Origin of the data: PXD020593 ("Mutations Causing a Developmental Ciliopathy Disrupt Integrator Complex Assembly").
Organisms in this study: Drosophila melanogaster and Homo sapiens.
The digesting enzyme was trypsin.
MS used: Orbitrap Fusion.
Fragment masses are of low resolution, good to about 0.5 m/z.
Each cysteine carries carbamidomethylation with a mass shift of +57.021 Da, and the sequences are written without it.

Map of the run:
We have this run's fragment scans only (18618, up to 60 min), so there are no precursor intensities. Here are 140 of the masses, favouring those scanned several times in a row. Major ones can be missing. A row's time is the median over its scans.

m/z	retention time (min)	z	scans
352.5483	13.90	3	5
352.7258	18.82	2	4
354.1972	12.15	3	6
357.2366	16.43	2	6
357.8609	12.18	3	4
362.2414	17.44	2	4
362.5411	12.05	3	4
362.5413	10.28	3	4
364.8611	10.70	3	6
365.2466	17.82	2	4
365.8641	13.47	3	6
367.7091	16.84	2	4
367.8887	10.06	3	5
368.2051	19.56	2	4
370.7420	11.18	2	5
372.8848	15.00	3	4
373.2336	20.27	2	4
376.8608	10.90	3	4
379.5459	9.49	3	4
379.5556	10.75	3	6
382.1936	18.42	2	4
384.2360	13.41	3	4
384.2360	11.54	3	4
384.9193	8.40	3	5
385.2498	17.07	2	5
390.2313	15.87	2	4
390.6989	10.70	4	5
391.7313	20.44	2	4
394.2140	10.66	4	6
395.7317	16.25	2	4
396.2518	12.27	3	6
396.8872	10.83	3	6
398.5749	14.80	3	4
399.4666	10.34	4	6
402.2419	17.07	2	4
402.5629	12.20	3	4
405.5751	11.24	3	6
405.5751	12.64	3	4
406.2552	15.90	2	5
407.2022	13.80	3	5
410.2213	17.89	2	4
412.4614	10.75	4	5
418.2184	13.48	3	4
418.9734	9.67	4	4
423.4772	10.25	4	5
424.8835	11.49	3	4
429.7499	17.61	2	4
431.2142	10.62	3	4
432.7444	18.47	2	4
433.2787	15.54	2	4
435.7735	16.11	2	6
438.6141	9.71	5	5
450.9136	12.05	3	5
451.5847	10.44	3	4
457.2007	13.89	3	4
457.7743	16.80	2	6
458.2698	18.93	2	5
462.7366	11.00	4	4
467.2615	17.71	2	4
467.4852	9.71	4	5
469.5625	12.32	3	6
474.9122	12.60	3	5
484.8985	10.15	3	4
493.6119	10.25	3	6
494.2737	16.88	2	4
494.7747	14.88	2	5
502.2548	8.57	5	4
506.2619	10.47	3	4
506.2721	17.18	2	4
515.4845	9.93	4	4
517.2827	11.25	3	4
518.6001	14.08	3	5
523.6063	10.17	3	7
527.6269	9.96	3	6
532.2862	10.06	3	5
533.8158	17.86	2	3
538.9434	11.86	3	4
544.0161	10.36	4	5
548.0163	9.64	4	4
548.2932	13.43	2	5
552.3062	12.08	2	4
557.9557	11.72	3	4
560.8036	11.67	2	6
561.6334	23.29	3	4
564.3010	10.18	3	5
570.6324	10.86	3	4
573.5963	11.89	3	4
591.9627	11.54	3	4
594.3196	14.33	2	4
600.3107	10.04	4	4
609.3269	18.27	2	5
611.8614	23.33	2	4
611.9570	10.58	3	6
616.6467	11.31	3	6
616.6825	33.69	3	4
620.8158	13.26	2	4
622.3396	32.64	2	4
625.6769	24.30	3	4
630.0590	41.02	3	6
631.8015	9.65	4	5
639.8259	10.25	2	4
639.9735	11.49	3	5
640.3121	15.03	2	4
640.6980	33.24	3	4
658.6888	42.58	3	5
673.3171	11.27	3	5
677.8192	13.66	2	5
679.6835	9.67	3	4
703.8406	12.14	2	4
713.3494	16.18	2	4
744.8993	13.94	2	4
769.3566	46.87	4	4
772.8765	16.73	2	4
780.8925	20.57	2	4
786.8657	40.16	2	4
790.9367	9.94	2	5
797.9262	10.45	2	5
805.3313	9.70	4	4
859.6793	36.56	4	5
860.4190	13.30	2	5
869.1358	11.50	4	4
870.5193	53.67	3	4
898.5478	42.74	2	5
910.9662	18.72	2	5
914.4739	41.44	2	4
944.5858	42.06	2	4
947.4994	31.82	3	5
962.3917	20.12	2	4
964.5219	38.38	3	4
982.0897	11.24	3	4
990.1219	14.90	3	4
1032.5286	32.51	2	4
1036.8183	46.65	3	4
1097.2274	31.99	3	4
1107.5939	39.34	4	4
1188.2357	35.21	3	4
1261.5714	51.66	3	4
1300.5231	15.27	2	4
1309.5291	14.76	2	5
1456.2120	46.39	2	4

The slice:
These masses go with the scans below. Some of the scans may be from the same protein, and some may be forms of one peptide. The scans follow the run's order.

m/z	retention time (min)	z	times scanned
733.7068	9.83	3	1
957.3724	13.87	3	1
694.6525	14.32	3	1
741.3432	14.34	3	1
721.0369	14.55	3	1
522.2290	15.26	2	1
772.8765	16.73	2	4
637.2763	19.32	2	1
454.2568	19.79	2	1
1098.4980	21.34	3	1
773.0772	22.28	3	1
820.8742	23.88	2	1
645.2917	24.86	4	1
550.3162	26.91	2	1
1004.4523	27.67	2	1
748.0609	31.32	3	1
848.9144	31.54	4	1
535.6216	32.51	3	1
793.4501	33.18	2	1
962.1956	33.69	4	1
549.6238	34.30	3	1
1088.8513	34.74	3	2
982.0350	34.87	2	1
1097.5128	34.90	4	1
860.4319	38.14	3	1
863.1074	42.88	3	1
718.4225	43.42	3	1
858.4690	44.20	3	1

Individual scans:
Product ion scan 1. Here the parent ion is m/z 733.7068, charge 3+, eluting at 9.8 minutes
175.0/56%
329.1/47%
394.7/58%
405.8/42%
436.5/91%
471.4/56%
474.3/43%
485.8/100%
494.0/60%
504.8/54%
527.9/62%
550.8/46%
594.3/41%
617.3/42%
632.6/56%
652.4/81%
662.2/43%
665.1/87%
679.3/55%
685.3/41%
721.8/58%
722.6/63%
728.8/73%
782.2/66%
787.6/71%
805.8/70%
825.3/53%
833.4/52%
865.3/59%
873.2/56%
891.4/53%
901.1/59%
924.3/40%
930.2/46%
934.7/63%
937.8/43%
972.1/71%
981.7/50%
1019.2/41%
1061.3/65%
Leading candidate: QQHQAEQHLLQQQQQAQK
Estimated confidence: 80%
Runners-up: nothing close
Protein: Toutatis, isoform E (tou, A8DYA3), if the peptide is right
Peak identities: 474.3 (y4), 972.1 (y16^2+)

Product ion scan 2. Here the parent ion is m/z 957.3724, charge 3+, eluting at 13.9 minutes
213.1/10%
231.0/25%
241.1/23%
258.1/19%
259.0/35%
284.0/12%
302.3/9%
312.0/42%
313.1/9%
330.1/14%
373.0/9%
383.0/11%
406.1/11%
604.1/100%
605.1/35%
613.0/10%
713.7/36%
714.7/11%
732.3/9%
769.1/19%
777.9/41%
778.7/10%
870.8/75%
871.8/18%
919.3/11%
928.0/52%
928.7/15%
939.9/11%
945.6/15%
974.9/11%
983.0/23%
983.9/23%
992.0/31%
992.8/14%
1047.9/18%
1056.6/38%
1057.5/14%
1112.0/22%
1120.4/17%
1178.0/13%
Leading candidate: none found

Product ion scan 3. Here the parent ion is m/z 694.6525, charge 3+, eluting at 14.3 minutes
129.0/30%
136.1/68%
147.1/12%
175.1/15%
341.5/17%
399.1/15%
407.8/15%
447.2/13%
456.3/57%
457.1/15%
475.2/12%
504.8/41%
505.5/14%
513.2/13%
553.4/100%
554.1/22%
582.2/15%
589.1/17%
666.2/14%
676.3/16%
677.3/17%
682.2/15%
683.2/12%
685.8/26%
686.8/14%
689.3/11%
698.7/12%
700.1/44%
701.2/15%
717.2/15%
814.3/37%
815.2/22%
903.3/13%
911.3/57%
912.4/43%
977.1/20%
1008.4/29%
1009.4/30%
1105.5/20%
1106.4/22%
Leading candidate: GGYPGASN[Deamidated]GSQPPPPAGYGGHR
Estimated confidence: 80%
Runners-up: nothing close
Protein: Cyclin-T (CycT, O96433), if the peptide is right
Peak identities: 136.1 (imm(Y)), 175.1 (y1), 407.8 (y8^2+), 456.3 (y9^2+), 504.8 (y10^2+), 553.4 (y11^2+), 589.1 (y5), 689.3 (y14^2+), 717.2 (y7), 814.3 (y8), 815.2 (y8 iso1), 903.3 (y19^2+), 911.3 (y9), 912.4 (y9 iso1), 1008.4 (y10), 1105.5 (y11)

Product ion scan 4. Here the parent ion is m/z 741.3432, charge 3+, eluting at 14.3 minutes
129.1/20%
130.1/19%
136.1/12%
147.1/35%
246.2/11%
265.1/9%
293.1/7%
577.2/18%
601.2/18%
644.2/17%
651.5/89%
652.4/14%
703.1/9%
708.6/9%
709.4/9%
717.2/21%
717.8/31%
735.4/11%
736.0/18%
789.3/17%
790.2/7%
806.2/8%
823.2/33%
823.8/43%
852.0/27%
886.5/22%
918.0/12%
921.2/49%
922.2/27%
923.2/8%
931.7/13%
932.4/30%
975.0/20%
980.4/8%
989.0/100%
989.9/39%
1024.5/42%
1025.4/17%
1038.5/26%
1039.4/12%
Leading candidate: YEELRDDNRLEPDGCNVK
Estimated confidence: 99%
Runners-up: nothing close
Protein: Large ribosomal subunit protein uL16 (RpL10, O61231)
Peak identities: 129.1 (y1-18), 136.1 (imm(Y)), 147.1 (y1), 246.2 (y2), 265.1 (a2), 293.1 (b2), 577.2 (y5), 601.2 (y15^3+), 651.5 (y11^2+), 717.8 (b11^2+), 735.4 (parent-18^3+), 789.3 (y7), 790.2 (y7 iso1), 806.2 (b6), 823.8 (b13^2+), 852.0 (b14^2+), 921.2 (b7), 922.2 (b7 iso1), 932.4 (b15^2+), 980.4 (b16-17^2+ or b16-18^2+), 989.0 (b16^2+), 1038.5 (b17^2+)

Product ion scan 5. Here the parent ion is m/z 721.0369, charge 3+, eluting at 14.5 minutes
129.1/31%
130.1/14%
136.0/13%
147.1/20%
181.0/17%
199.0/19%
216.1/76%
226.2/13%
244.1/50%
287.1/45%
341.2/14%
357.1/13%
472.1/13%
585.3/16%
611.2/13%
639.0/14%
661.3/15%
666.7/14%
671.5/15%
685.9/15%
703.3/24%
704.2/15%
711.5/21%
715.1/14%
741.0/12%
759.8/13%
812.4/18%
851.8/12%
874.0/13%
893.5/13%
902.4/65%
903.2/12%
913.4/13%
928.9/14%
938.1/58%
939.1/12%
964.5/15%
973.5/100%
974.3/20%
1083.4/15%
Leading candidate: SQAAGNNLNAHGITPDKDLPK
Estimated confidence: 99%
Runners-up: nothing close
Protein: E3 ubiquitin-protein ligase hyd (hyd, P51592)
Peak identities: 129.1 (y1-18), 147.1 (y1), 199.0 (b2-17), 216.1 (b2), 226.2 (y2-18), 244.1 (y2), 287.1 (b3), 357.1 (y3), 472.1 (y4), 611.2 (y11^2+), 703.3 (y13^2+), 759.8 (y14^2+), 812.4 (y7), 874.0 (y16^2+), 893.5 (y17-18^2+), 902.4 (y17^2+), 913.4 (y8), 928.9 (y18-18^2+), 938.1 (y18^2+), 964.5 (y19-18^2+), 973.5 (y19^2+), 1083.4 (y10)

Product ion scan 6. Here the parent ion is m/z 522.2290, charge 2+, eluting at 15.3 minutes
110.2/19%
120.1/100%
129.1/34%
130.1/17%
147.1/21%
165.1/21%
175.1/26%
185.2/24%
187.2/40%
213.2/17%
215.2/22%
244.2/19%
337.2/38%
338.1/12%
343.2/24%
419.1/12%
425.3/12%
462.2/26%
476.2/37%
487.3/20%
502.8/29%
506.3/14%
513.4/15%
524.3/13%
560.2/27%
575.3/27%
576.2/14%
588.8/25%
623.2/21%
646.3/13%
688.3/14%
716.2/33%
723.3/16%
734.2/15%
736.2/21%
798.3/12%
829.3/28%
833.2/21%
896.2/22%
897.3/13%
Leading candidate: FCDDYPVK
Estimated confidence: 99%
Runners-up: nothing close
Protein: Telomerase Cajal body protein 1 homolog (WDR79, Q6NL34)
Peak identities: 129.1 (y1-18), 147.1 (y1), 343.2 (y3), 506.3 (y4), 513.4 (parent-18^2+), 736.2 (y6), 798.3 (b6), 896.2 (y7)

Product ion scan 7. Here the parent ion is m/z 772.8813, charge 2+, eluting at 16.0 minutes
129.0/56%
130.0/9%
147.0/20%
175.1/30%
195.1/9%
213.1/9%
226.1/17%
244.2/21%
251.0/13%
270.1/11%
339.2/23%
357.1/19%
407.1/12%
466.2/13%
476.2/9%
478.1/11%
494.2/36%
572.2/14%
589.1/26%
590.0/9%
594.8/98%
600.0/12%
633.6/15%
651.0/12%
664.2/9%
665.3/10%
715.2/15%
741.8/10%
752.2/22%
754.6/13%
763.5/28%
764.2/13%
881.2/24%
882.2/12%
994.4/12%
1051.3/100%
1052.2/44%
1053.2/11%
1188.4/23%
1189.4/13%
Leading candidate: DKLHGLEYPMGER
Estimated confidence: 99%
Runners-up: nothing close
Protein: RE70333p (cg1316, Q9VZE4)
Peak identities: 175.1 (y1), 226.1 (b2-18), 244.2 (b2), 339.2 (b3-18), 357.1 (b3), 466.2 (a4), 476.2 (b4-18), 494.2 (b4), 572.2 (y5-17), 589.1 (y5), 590.0 (y5 iso1), 594.8 (y10^2+), 664.2 (b6), 715.2 (y12^2+), 752.2 (y6), 881.2 (y7), 882.2 (y7 iso1), 994.4 (y8), 1051.3 (y9), 1052.2 (y9 iso1), 1188.4 (y10), 1189.4 (y10 iso1)

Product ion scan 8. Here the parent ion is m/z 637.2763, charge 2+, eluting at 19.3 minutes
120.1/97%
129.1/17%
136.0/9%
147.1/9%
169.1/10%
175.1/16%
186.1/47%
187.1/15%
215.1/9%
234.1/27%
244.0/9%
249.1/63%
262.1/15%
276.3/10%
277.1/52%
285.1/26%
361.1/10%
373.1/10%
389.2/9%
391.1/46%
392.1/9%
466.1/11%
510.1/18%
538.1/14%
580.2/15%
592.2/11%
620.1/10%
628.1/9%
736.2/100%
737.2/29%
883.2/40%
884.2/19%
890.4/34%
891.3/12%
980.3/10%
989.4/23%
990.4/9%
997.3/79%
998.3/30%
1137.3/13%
Leading candidate: FENFVGNCMR
Estimated confidence: 99%
Runners-up: nothing close
Protein: CG12909 protein (CG12909, A0AP71)
Peak identities: 175.1 (y1), 249.1 (a2), 277.1 (b2), 373.1 (b3-18), 391.1 (b3), 392.1 (b3 iso1), 466.1 (y3), 510.1 (a4), 538.1 (b4), 580.2 (y4), 620.1 (b5-17 or y5-17), 628.1 (parent-18^2+), 736.2 (y6), 737.2 (y6 iso1), 883.2 (y7), 884.2 (y7 iso1), 980.3 (y8-17), 997.3 (y8), 998.3 (y8 iso1)

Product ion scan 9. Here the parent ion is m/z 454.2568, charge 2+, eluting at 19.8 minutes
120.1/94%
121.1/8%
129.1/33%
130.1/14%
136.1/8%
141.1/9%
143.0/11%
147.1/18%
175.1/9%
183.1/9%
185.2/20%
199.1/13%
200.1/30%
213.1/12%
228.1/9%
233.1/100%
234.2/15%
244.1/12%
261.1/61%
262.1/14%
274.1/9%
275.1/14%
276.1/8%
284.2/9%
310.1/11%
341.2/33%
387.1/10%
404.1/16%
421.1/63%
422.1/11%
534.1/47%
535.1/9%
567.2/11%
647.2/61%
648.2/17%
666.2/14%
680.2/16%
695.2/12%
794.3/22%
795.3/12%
Leading candidate: LFIICNK
Estimated confidence: 99%
Runners-up: nothing close
Protein: RE70333p (cg1316, Q9VZE4)
Peak identities: 120.1 (imm(F)), 129.1 (y1-18), 147.1 (y1), 233.1 (a2), 261.1 (y2 or b2), 421.1 (y3), 422.1 (y3 iso1), 534.1 (y4), 535.1 (y4 iso1), 647.2 (y5), 648.2 (y5 iso1), 794.3 (y6), 795.3 (y6 iso1)

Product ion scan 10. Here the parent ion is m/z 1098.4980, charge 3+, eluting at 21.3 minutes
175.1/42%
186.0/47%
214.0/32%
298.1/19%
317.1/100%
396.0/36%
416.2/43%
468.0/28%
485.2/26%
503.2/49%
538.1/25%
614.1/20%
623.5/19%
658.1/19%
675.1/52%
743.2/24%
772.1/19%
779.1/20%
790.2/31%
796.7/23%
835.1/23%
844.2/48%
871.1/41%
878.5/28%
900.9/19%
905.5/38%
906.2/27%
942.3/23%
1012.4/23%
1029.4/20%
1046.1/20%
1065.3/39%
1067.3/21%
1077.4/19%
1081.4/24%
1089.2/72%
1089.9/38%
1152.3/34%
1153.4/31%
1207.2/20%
Leading candidate: none found

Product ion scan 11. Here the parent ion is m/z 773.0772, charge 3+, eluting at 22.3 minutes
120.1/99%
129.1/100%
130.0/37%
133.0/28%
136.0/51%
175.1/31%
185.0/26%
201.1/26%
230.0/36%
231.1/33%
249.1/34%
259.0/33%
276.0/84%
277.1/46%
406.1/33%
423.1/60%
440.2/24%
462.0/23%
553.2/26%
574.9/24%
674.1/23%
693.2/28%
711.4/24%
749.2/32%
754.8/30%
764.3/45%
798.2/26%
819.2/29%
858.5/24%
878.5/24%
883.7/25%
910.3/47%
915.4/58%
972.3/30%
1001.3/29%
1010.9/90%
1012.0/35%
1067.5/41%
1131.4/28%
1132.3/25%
Leading candidate: unidentified

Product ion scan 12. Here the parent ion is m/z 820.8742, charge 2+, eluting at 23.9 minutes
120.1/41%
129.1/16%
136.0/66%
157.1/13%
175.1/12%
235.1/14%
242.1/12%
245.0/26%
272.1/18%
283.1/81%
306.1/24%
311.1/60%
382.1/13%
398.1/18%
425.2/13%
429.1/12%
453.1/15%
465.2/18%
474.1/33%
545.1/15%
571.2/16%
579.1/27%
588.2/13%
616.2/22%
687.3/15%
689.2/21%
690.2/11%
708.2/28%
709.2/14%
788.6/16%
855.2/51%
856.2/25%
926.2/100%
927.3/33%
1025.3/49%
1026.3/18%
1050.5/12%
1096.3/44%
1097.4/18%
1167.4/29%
Leading candidate: FYYAAVAFENCSAK
Estimated confidence: 99%
Runners-up: nothing close
Protein: RE70333p (cg1316, Q9VZE4)
Peak identities: 136.0 (imm(Y)), 283.1 (a2), 311.1 (b2), 465.2 (y4), 474.1 (b3), 545.1 (b4), 579.1 (y5), 588.2 (a5), 616.2 (b5), 687.3 (a6), 708.2 (y6), 709.2 (y6 iso1), 855.2 (y7), 856.2 (y7 iso1), 926.2 (y8), 927.3 (y8 iso1), 1025.3 (y9), 1026.3 (y9 iso1), 1096.3 (y10), 1097.4 (y10 iso1), 1167.4 (y11)

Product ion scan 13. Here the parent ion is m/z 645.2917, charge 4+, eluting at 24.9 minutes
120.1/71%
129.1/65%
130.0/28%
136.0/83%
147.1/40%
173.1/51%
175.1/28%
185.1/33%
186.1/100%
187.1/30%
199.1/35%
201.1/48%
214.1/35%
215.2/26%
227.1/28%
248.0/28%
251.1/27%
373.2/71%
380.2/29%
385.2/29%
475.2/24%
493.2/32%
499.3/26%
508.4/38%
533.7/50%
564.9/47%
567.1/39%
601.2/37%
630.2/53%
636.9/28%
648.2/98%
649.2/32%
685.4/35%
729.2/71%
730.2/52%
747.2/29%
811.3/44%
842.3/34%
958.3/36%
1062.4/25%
Leading candidate: NVSCMDCLKDFYGEEYVAHIK
Estimated confidence: 90%
Runners-up: nothing close
Protein: CG12909 protein (CG12909, A0AP71)
Peak identities: 120.1 (imm(F)), 129.1 (y1-18), 136.0 (imm(Y)), 147.1 (y1), 186.1 (a2), 199.1 (y3^2+), 214.1 (b2), 380.2 (y3-17), 533.7 (y13^3+), 567.1 (y5)

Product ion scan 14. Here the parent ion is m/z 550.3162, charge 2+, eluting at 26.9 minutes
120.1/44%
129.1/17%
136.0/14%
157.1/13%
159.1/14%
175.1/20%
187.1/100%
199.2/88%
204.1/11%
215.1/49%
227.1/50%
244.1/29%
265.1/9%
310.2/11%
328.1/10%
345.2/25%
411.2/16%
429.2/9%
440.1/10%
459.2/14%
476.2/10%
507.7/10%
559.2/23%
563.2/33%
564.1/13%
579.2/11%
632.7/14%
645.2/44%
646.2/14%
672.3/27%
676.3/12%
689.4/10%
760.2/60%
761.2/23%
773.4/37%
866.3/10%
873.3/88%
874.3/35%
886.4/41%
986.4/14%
Leading candidate: LLIDWNAVR
Estimated confidence: 99%
Runners-up: nothing close
Protein: E3 ubiquitin-protein ligase hyd (hyd, P51592)
Peak identities: 157.1 (y1-18), 159.1 (imm(W)), 175.1 (y1), 199.2 (a2), 227.1 (b2), 328.1 (y3-17), 345.2 (y3), 459.2 (y4), 645.2 (y5), 646.2 (y5 iso1), 760.2 (y6), 761.2 (y6 iso1), 873.3 (y7), 874.3 (y7 iso1), 986.4 (y8)

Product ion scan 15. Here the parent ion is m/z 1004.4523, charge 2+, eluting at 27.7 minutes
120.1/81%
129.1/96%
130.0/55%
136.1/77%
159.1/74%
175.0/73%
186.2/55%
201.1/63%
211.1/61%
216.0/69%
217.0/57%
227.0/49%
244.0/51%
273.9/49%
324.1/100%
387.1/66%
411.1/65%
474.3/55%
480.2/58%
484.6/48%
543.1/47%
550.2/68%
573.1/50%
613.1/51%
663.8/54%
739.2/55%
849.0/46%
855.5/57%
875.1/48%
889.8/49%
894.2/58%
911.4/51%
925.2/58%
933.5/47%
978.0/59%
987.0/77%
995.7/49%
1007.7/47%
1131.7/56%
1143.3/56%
Leading candidate: DAHSSLDELDMEDLYVR
Estimated confidence: 99%
Runners-up: nothing close
Protein: 26S proteasome regulatory subunit 6B (CG16916, E1UIA5)
Peak identities: 136.1 (imm(Y)), 159.1 (a2), 175.0 (y1), 273.9 (y2), 324.1 (b3), 411.1 (b4), 480.2 (b5-18), 550.2 (y4), 855.5 (b8), 911.4 (y15^2+), 925.2 (y7), 995.7 (parent-18^2+)

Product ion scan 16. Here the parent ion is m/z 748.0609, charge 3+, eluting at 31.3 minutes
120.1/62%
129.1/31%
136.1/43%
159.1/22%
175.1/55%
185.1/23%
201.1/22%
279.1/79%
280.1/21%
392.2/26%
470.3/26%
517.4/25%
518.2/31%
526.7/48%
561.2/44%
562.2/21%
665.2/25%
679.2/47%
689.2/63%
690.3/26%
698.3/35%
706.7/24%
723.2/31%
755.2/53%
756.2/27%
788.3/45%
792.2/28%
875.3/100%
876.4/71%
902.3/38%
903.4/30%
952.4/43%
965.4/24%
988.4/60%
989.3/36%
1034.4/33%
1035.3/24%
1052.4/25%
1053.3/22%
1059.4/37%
Leading candidate: ILHGSTNLESMALSVQCLLR
Estimated confidence: 99%
Runners-up: nothing close
Protein: Coatomer subunit epsilon (epsilonCOP, Q9Y0Y5)
Peak identities: 175.1 (y1), 201.1 (y3^2+), 526.7 (b10^2+), 561.2 (y4), 562.2 (y4 iso1), 689.2 (y5), 690.3 (y5 iso1), 723.2 (b7), 788.3 (y6), 875.3 (y7), 876.4 (y7 iso1), 965.4 (b9), 988.4 (y8), 989.3 (y8 iso1), 1034.4 (b19^2+), 1052.4 (b10), 1059.4 (y9)

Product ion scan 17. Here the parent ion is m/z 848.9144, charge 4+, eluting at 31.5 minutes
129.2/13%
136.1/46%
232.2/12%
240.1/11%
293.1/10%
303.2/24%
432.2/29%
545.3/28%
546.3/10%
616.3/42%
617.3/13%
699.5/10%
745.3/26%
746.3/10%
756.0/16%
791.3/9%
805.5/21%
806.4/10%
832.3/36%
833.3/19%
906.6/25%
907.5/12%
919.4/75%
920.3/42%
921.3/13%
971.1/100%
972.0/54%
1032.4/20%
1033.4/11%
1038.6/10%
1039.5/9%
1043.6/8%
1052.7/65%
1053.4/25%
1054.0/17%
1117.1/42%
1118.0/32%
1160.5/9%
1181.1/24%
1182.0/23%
Leading candidate: KATVEDFPLCVHLVSDEYEQLSSEALEAGR
Estimated confidence: 99%
Runners-up: nothing close
Protein: Large ribosomal subunit protein uL16 (RpL10, O61231)
Peak identities: 136.1 (imm(Y)), 232.2 (y2), 303.2 (y3), 432.2 (y4), 545.3 (y5), 546.3 (y5 iso1), 616.3 (y6), 617.3 (y6 iso1), 699.5 (b12^2+), 745.3 (y7), 746.3 (y7 iso1), 756.0 (b13^2+), 791.3 (b7), 805.5 (b14^2+), 832.3 (y8), 833.3 (y8 iso1), 906.6 (b16^2+), 919.4 (y9), 920.3 (y9 iso1), 971.1 (b17^2+), 1032.4 (y10), 1033.4 (y10 iso1), 1043.6 (b18-18^2+), 1052.7 (b18^2+), 1117.1 (b19^2+), 1160.5 (y11), 1181.1 (b20^2+)

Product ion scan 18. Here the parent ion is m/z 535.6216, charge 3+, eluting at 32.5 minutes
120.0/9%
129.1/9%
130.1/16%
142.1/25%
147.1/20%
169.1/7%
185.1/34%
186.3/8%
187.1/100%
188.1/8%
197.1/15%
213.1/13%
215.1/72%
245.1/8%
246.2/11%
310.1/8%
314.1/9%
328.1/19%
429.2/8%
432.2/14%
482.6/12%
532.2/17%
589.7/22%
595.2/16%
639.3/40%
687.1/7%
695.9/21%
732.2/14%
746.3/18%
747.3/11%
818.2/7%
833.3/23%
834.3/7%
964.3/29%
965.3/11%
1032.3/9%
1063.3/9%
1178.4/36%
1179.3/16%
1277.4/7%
Leading candidate: ITLVDVMTHYWVK
Estimated confidence: 99%
Runners-up: nothing close
Protein: Aurora kinase B (aurB, Q9VKN7)
Peak identities: 129.1 (y1-18), 130.1 (y1-17), 147.1 (y1), 187.1 (a2), 197.1 (b2-18), 215.1 (b2), 246.2 (y2), 310.1 (b3-18), 328.1 (b3), 432.2 (y3), 482.6 (y7^2+), 532.2 (y8^2+), 589.7 (y9^2+), 595.2 (y4), 639.3 (y10^2+), 695.9 (y11^2+), 732.2 (y5), 746.3 (y12^2+), 833.3 (y6), 834.3 (y6 iso1), 964.3 (y7), 965.3 (y7 iso1), 1063.3 (y8), 1178.4 (y9), 1179.3 (y9 iso1), 1277.4 (y10)

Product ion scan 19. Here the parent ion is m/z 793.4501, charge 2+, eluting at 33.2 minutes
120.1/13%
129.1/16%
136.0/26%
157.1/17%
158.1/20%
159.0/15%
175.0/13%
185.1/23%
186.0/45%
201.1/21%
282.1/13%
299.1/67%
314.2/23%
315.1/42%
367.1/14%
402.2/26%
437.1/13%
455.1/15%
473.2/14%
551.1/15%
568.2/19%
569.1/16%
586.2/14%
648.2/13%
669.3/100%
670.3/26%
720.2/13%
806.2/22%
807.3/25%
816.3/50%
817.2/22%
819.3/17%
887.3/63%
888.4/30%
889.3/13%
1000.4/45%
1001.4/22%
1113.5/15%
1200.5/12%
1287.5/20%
Leading candidate: NAISSLLAFPGLSPAK
Estimated confidence: 99%
Runners-up: nothing close
Protein: Toutatis, isoform E (tou, A8DYA3)
Peak identities: 120.1 (imm(F)), 129.1 (y1-18), 158.1 (a2), 186.0 (b2), 201.1 (y2-17), 282.1 (b3-17), 299.1 (b3), 315.1 (y3), 402.2 (y4), 455.1 (b5-18), 473.2 (b5), 568.2 (b6-18), 586.2 (b6), 669.3 (y7), 670.3 (y7 iso1), 816.3 (y8), 817.2 (y8 iso1), 887.3 (y9), 888.4 (y9 iso1), 1000.4 (y10), 1001.4 (y10 iso1), 1113.5 (y11), 1200.5 (y12), 1287.5 (y13)

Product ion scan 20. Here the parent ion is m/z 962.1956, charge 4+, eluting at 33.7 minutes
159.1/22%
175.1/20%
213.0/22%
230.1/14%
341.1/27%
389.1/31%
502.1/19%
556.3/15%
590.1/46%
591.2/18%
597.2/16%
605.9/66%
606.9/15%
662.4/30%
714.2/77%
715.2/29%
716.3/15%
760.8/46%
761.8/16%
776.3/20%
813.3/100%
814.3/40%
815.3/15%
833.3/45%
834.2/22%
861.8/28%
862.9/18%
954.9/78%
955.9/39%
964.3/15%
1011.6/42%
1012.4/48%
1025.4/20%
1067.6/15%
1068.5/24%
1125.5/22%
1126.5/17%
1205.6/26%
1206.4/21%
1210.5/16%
Leading candidate: IMRPTDVPDQGLLCDLLWSDPDKDTMGWGENDR
Estimated confidence: 99%
Runners-up: nothing close
Protein: Serine/threonine-protein phosphatase alpha-2 isoform (Pp1-87B, P12982) (or a close relative)
Peak identities: 159.1 (imm(W)), 175.1 (y1), 590.1 (y5), 591.2 (y5 iso1), 605.9 (b11^2+), 662.4 (b12^2+), 714.2 (b6), 715.2 (b6 iso1), 760.8 (y13^2+), 776.3 (y6), 813.3 (b7), 814.3 (b7 iso1), 833.3 (y7), 834.2 (y7 iso1), 861.8 (y15^2+), 954.9 (y16^2+), 964.3 (y8), 1011.6 (y17^2+), 1025.4 (b9), 1068.5 (y18^2+), 1125.5 (y19^2+), 1205.6 (y20^2+), 1210.5 (b11)

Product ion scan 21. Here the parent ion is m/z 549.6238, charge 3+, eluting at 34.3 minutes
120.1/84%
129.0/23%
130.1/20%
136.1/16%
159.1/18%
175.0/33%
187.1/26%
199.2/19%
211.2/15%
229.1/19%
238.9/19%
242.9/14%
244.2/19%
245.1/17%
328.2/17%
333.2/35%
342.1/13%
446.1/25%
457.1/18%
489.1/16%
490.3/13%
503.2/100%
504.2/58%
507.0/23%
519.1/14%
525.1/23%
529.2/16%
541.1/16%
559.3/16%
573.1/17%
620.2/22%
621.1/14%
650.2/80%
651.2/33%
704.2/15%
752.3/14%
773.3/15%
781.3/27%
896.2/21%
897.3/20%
Leading candidate: SGPPSVLIDMFGISAR
Estimated confidence: 99%
Runners-up: nothing close
Protein: transketolase (Tkt, Q9VHN7)
Peak identities: 120.1 (imm(F)), 175.0 (y1), 333.2 (y3), 446.1 (y4), 503.2 (y5), 525.1 (b6), 573.1 (b11^2+), 620.2 (b7-18), 650.2 (y6), 651.2 (y6 iso1), 752.3 (y14^2+), 781.3 (y7), 896.2 (y8)

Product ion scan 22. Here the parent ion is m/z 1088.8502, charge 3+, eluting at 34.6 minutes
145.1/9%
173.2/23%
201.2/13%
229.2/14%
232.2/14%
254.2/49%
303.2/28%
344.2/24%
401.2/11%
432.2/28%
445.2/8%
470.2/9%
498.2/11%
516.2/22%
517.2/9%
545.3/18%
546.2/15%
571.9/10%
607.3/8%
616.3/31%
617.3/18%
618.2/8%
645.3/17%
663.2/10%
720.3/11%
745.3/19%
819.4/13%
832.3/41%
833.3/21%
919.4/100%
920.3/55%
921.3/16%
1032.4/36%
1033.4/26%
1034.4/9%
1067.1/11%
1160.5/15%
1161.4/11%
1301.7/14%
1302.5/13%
Relative to scan 17, this peptide measures about 128.10 Da lighter. The peaks in common include that scan's y4, y5, y6, y7, y8, y9, y10 and y11. Shifted by that mass: that scan's b7 to 663.2 (b6 here).
Leading candidate: ATVEDFPLCVHLVSDEYEQLSSEALEAGR
Estimated confidence: 99%
Runners-up: nothing close
Protein: Large ribosomal subunit protein uL16 (RpL10, O61231)
Peak identities: 145.1 (a2), 173.2 (b2), 201.2 (b4^2+), 232.2 (y2), 254.2 (b3-18), 303.2 (y3), 401.2 (b4), 432.2 (y4), 498.2 (b5-18), 516.2 (b5), 517.2 (b5 iso1), 545.3 (y5), 616.3 (y6), 645.3 (b6-18 or y12^2+), 663.2 (b6), 745.3 (y7), 832.3 (y8), 833.3 (y8 iso1), 919.4 (y9), 920.3 (y9 iso1), 1032.4 (y10), 1067.1 (y19^2+), 1160.5 (y11), 1161.4 (y11 iso1), 1301.7 (y23^2+)

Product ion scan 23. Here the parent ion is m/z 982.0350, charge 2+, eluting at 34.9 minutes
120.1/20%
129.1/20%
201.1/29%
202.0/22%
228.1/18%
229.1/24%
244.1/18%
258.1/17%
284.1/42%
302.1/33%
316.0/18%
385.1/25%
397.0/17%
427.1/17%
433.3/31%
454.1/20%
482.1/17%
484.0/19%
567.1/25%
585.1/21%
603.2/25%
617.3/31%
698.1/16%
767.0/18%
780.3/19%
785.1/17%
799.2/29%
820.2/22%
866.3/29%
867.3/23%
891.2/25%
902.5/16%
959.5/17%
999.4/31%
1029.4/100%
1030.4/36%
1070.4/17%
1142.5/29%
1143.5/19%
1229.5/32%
Leading candidate: SITMSTISLPAMLSGVNLK
Estimated confidence: 90%
Runners-up: nothing close
Protein: E3 ubiquitin-protein ligase hyd (hyd, P51592)
Peak identities: 129.1 (y1-18), 201.1 (b2), 284.1 (b3-18), 302.1 (b3), 433.3 (b4), 603.2 (b6-18), 617.3 (y6), 1029.4 (y10), 1030.4 (y10 iso1), 1142.5 (y11), 1143.5 (y11 iso1), 1229.5 (y12)

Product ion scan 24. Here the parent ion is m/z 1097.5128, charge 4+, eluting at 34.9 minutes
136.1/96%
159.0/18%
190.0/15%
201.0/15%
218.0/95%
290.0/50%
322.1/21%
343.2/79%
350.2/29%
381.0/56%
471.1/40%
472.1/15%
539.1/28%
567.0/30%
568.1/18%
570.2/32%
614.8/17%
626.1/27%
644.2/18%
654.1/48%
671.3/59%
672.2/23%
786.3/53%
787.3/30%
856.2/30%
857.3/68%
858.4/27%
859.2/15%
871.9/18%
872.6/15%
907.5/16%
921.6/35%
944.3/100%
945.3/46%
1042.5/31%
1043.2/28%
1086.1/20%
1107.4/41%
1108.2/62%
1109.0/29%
Leading candidate: GCYWSPDGTCLLVPVHLDGMHVIEMPSDLYSADTVQPAR
Estimated confidence: 90%
Runners-up: nothing close
Protein: Telomerase Cajal body protein 1 homolog (WDR79, Q6NL34)
Peak identities: 136.1 (imm(Y)), 159.0 (imm(W)), 190.0 (a2), 218.0 (b2), 343.2 (y3), 381.0 (b3), 471.1 (y4), 472.1 (y4 iso1), 539.1 (a4), 567.0 (b4), 570.2 (y5), 626.1 (a5), 654.1 (b5), 671.3 (y6), 672.2 (y6 iso1), 786.3 (y7), 787.3 (y7 iso1), 857.3 (y8), 858.4 (y8 iso1), 944.3 (y9), 945.3 (y9 iso1), 1107.4 (y10)

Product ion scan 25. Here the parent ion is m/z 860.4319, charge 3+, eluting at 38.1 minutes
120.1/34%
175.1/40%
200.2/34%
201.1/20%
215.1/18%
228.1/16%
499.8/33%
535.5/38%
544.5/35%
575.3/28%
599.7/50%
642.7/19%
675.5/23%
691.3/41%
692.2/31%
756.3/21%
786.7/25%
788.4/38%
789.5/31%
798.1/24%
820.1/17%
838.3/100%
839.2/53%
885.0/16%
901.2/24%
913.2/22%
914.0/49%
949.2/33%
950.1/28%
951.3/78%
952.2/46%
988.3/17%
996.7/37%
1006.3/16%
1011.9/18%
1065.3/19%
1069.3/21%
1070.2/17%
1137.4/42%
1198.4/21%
Leading candidate: SGHPTSCASIAEIMSVLFFQQLR
Estimated confidence: 99%
Runners-up: nothing close
Protein: transketolase (Tkt, Q9VHN7)
Peak identities: 120.1 (imm(F)), 175.1 (y1), 499.8 (b10^2+), 535.5 (b11^2+), 544.5 (y4), 599.7 (b12^2+), 691.3 (y5), 756.3 (b15-18^2+ or y12^2+), 798.1 (b8), 838.3 (y6), 839.2 (y6 iso1), 885.0 (b9), 951.3 (y7), 952.2 (y7 iso1), 1069.3 (b11), 1070.2 (b11 iso1), 1137.4 (y9), 1198.4 (b12)

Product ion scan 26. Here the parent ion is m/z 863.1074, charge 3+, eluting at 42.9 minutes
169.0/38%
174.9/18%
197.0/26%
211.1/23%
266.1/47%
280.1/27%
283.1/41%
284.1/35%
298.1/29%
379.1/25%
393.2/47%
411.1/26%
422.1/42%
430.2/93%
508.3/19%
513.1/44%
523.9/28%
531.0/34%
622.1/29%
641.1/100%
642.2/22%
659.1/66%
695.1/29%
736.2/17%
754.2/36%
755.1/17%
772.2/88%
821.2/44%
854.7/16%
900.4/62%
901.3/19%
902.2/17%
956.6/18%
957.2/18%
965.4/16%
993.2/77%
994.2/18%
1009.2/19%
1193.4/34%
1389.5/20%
Leading candidate: GEENLMDAQVKAIADTGANVVVTGGK
Estimated confidence: 60%
Runners-up: nothing close
Protein: T-complex protein 1 subunit theta (CCT8, P50990, Homo sapiens), if the peptide is right
Peak identities: 169.0 (b2-18), 298.1 (b3-18), 430.2 (b4), 659.1 (y7), 736.2 (b14^2+), 772.2 (b7-17), 900.4 (y19^2+), 965.4 (b19^2+)

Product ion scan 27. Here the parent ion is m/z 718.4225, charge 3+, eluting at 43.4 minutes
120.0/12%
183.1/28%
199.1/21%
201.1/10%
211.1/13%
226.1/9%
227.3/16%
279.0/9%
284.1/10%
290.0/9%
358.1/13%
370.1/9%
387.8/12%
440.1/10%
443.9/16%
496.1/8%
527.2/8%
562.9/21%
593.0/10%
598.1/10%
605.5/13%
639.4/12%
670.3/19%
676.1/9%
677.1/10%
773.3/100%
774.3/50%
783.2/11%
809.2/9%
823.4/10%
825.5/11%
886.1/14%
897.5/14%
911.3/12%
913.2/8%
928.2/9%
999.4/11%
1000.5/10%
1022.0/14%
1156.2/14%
Leading candidate: LIGLCLLQNELLPLFLQR
Estimated confidence: 99%
Runners-up: nothing close
Protein: E3 ubiquitin-protein ligase hyd (hyd, P51592)
Peak identities: 120.0 (imm(F)), 199.1 (a2 or b4^2+), 284.1 (b3), 443.9 (y7^2+), 670.3 (b6), 676.1 (y5), 773.3 (y6), 774.3 (y6 iso1), 783.2 (b7), 911.3 (b8), 999.4 (y8)

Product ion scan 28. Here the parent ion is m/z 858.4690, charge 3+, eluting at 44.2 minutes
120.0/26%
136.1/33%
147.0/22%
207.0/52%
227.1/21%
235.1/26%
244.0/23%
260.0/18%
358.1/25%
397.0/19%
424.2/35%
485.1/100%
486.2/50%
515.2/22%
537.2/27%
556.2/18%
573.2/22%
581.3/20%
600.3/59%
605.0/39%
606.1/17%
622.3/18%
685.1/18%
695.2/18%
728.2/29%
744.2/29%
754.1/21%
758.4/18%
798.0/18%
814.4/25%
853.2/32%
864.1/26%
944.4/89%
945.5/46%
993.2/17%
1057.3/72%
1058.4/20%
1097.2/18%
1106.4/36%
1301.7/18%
Leading candidate: AYEAGIILLNTILMLSEQDPQLK
Estimated confidence: 99%
Runners-up: nothing close
Protein: E3 ubiquitin-protein ligase hyd (hyd, P51592)
Peak identities: 136.1 (imm(Y)), 147.0 (y1), 207.0 (a2), 235.1 (b2), 260.0 (y2), 485.1 (y4), 600.3 (y5), 605.0 (b6), 606.1 (b6 iso1), 728.2 (y6), 758.4 (y13^2+), 944.4 (y8 or b9), 1057.3 (y9), 1301.7 (y11)

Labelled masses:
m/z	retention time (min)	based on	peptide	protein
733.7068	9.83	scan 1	QQHQAEQHLLQQQQQAQK (uncertain)	tou, if the peptide is right
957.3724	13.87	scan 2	unknown	-
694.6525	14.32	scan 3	GGYPGASN[Deamidated]GSQPPPPAGYGGHR (uncertain)	CycT, if the peptide is right
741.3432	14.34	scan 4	YEELRDDNRLEPDGCNVK	RpL10
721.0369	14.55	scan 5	SQAAGNNLNAHGITPDKDLPK	hyd
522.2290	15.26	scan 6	FCDDYPVK	WDR79
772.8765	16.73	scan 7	DKLHGLEYPMGER	RE70333p (Q9VZE4)
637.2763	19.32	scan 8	FENFVGNCMR	CG12909 protein (A0AP71)
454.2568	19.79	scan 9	LFIICNK	RE70333p (Q9VZE4)
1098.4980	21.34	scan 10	unknown	-
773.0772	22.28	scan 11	unknown	-
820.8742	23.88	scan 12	FYYAAVAFENCSAK	RE70333p (Q9VZE4)
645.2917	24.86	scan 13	NVSCMDCLKDFYGEEYVAHIK	CG12909 protein (A0AP71)
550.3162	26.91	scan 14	LLIDWNAVR	hyd
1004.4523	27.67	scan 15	DAHSSLDELDMEDLYVR	26S proteasome regulatory subunit 6B (E1UIA5)
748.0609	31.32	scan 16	ILHGSTNLESMALSVQCLLR	epsilonCOP
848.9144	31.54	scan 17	KATVEDFPLCVHLVSDEYEQLSSEALEAGR	RpL10
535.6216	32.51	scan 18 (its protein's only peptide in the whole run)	ITLVDVMTHYWVK	aurB (rests on one peptide)
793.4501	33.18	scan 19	NAISSLLAFPGLSPAK	tou
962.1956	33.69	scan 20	IMRPTDVPDQGLLCDLLWSDPDKDTMGWGENDR	Pp1-87B (or a close relative)
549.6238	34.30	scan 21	SGPPSVLIDMFGISAR	Tkt
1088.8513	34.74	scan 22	ATVEDFPLCVHLVSDEYEQLSSEALEAGR	RpL10
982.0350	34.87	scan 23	SITMSTISLPAMLSGVNLK	hyd
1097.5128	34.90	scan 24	GCYWSPDGTCLLVPVHLDGMHVIEMPSDLYSADTVQPAR	WDR79
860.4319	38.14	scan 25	SGHPTSCASIAEIMSVLFFQQLR	Tkt
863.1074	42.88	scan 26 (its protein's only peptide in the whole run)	GEENLMDAQVKAIADTGANVVVTGGK (uncertain)	CCT8, if the peptide is right (rests on one peptide)
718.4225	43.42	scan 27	LIGLCLLQNELLPLFLQR	hyd
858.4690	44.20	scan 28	AYEAGIILLNTILMLSEQDPQLK	hyd

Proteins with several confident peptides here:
- Scans 4, 17 and 22: 3 peptides of Large ribosomal subunit protein uL16 (RpL10, O61231). These scans cover residues 40-69 and 181-198 of its 218 residues.
- Scans 5, 14, 23, 27 and 28: 5 peptides of E3 ubiquitin-protein ligase hyd (hyd, P51592). These scans cover residues 575-595, 877-895, 1172-1194, 1388-1396 and 2621-2638 of its 2885 residues.
- Scans 6 and 24: 2 peptides of Telomerase Cajal body protein 1 homolog (WDR79, Q6NL34). These scans cover residues 187-225 and 327-334 of its 543 residues.
- Scans 7, 9 and 12: 3 peptides of RE70333p (cg1316, Q9VZE4). These scans cover residues 30-36, 173-186 and 323-335 of its 470 residues.
- Scans 8 and 13: 2 peptides of CG12909 protein (CG12909, A0AP71). These scans cover residues 32-52 and 122-131 of its 281 residues.
- Scans 21 and 25: 2 peptides of transketolase (Tkt, Q9VHN7). These scans cover residues 34-56 and 599-614 of its 626 residues.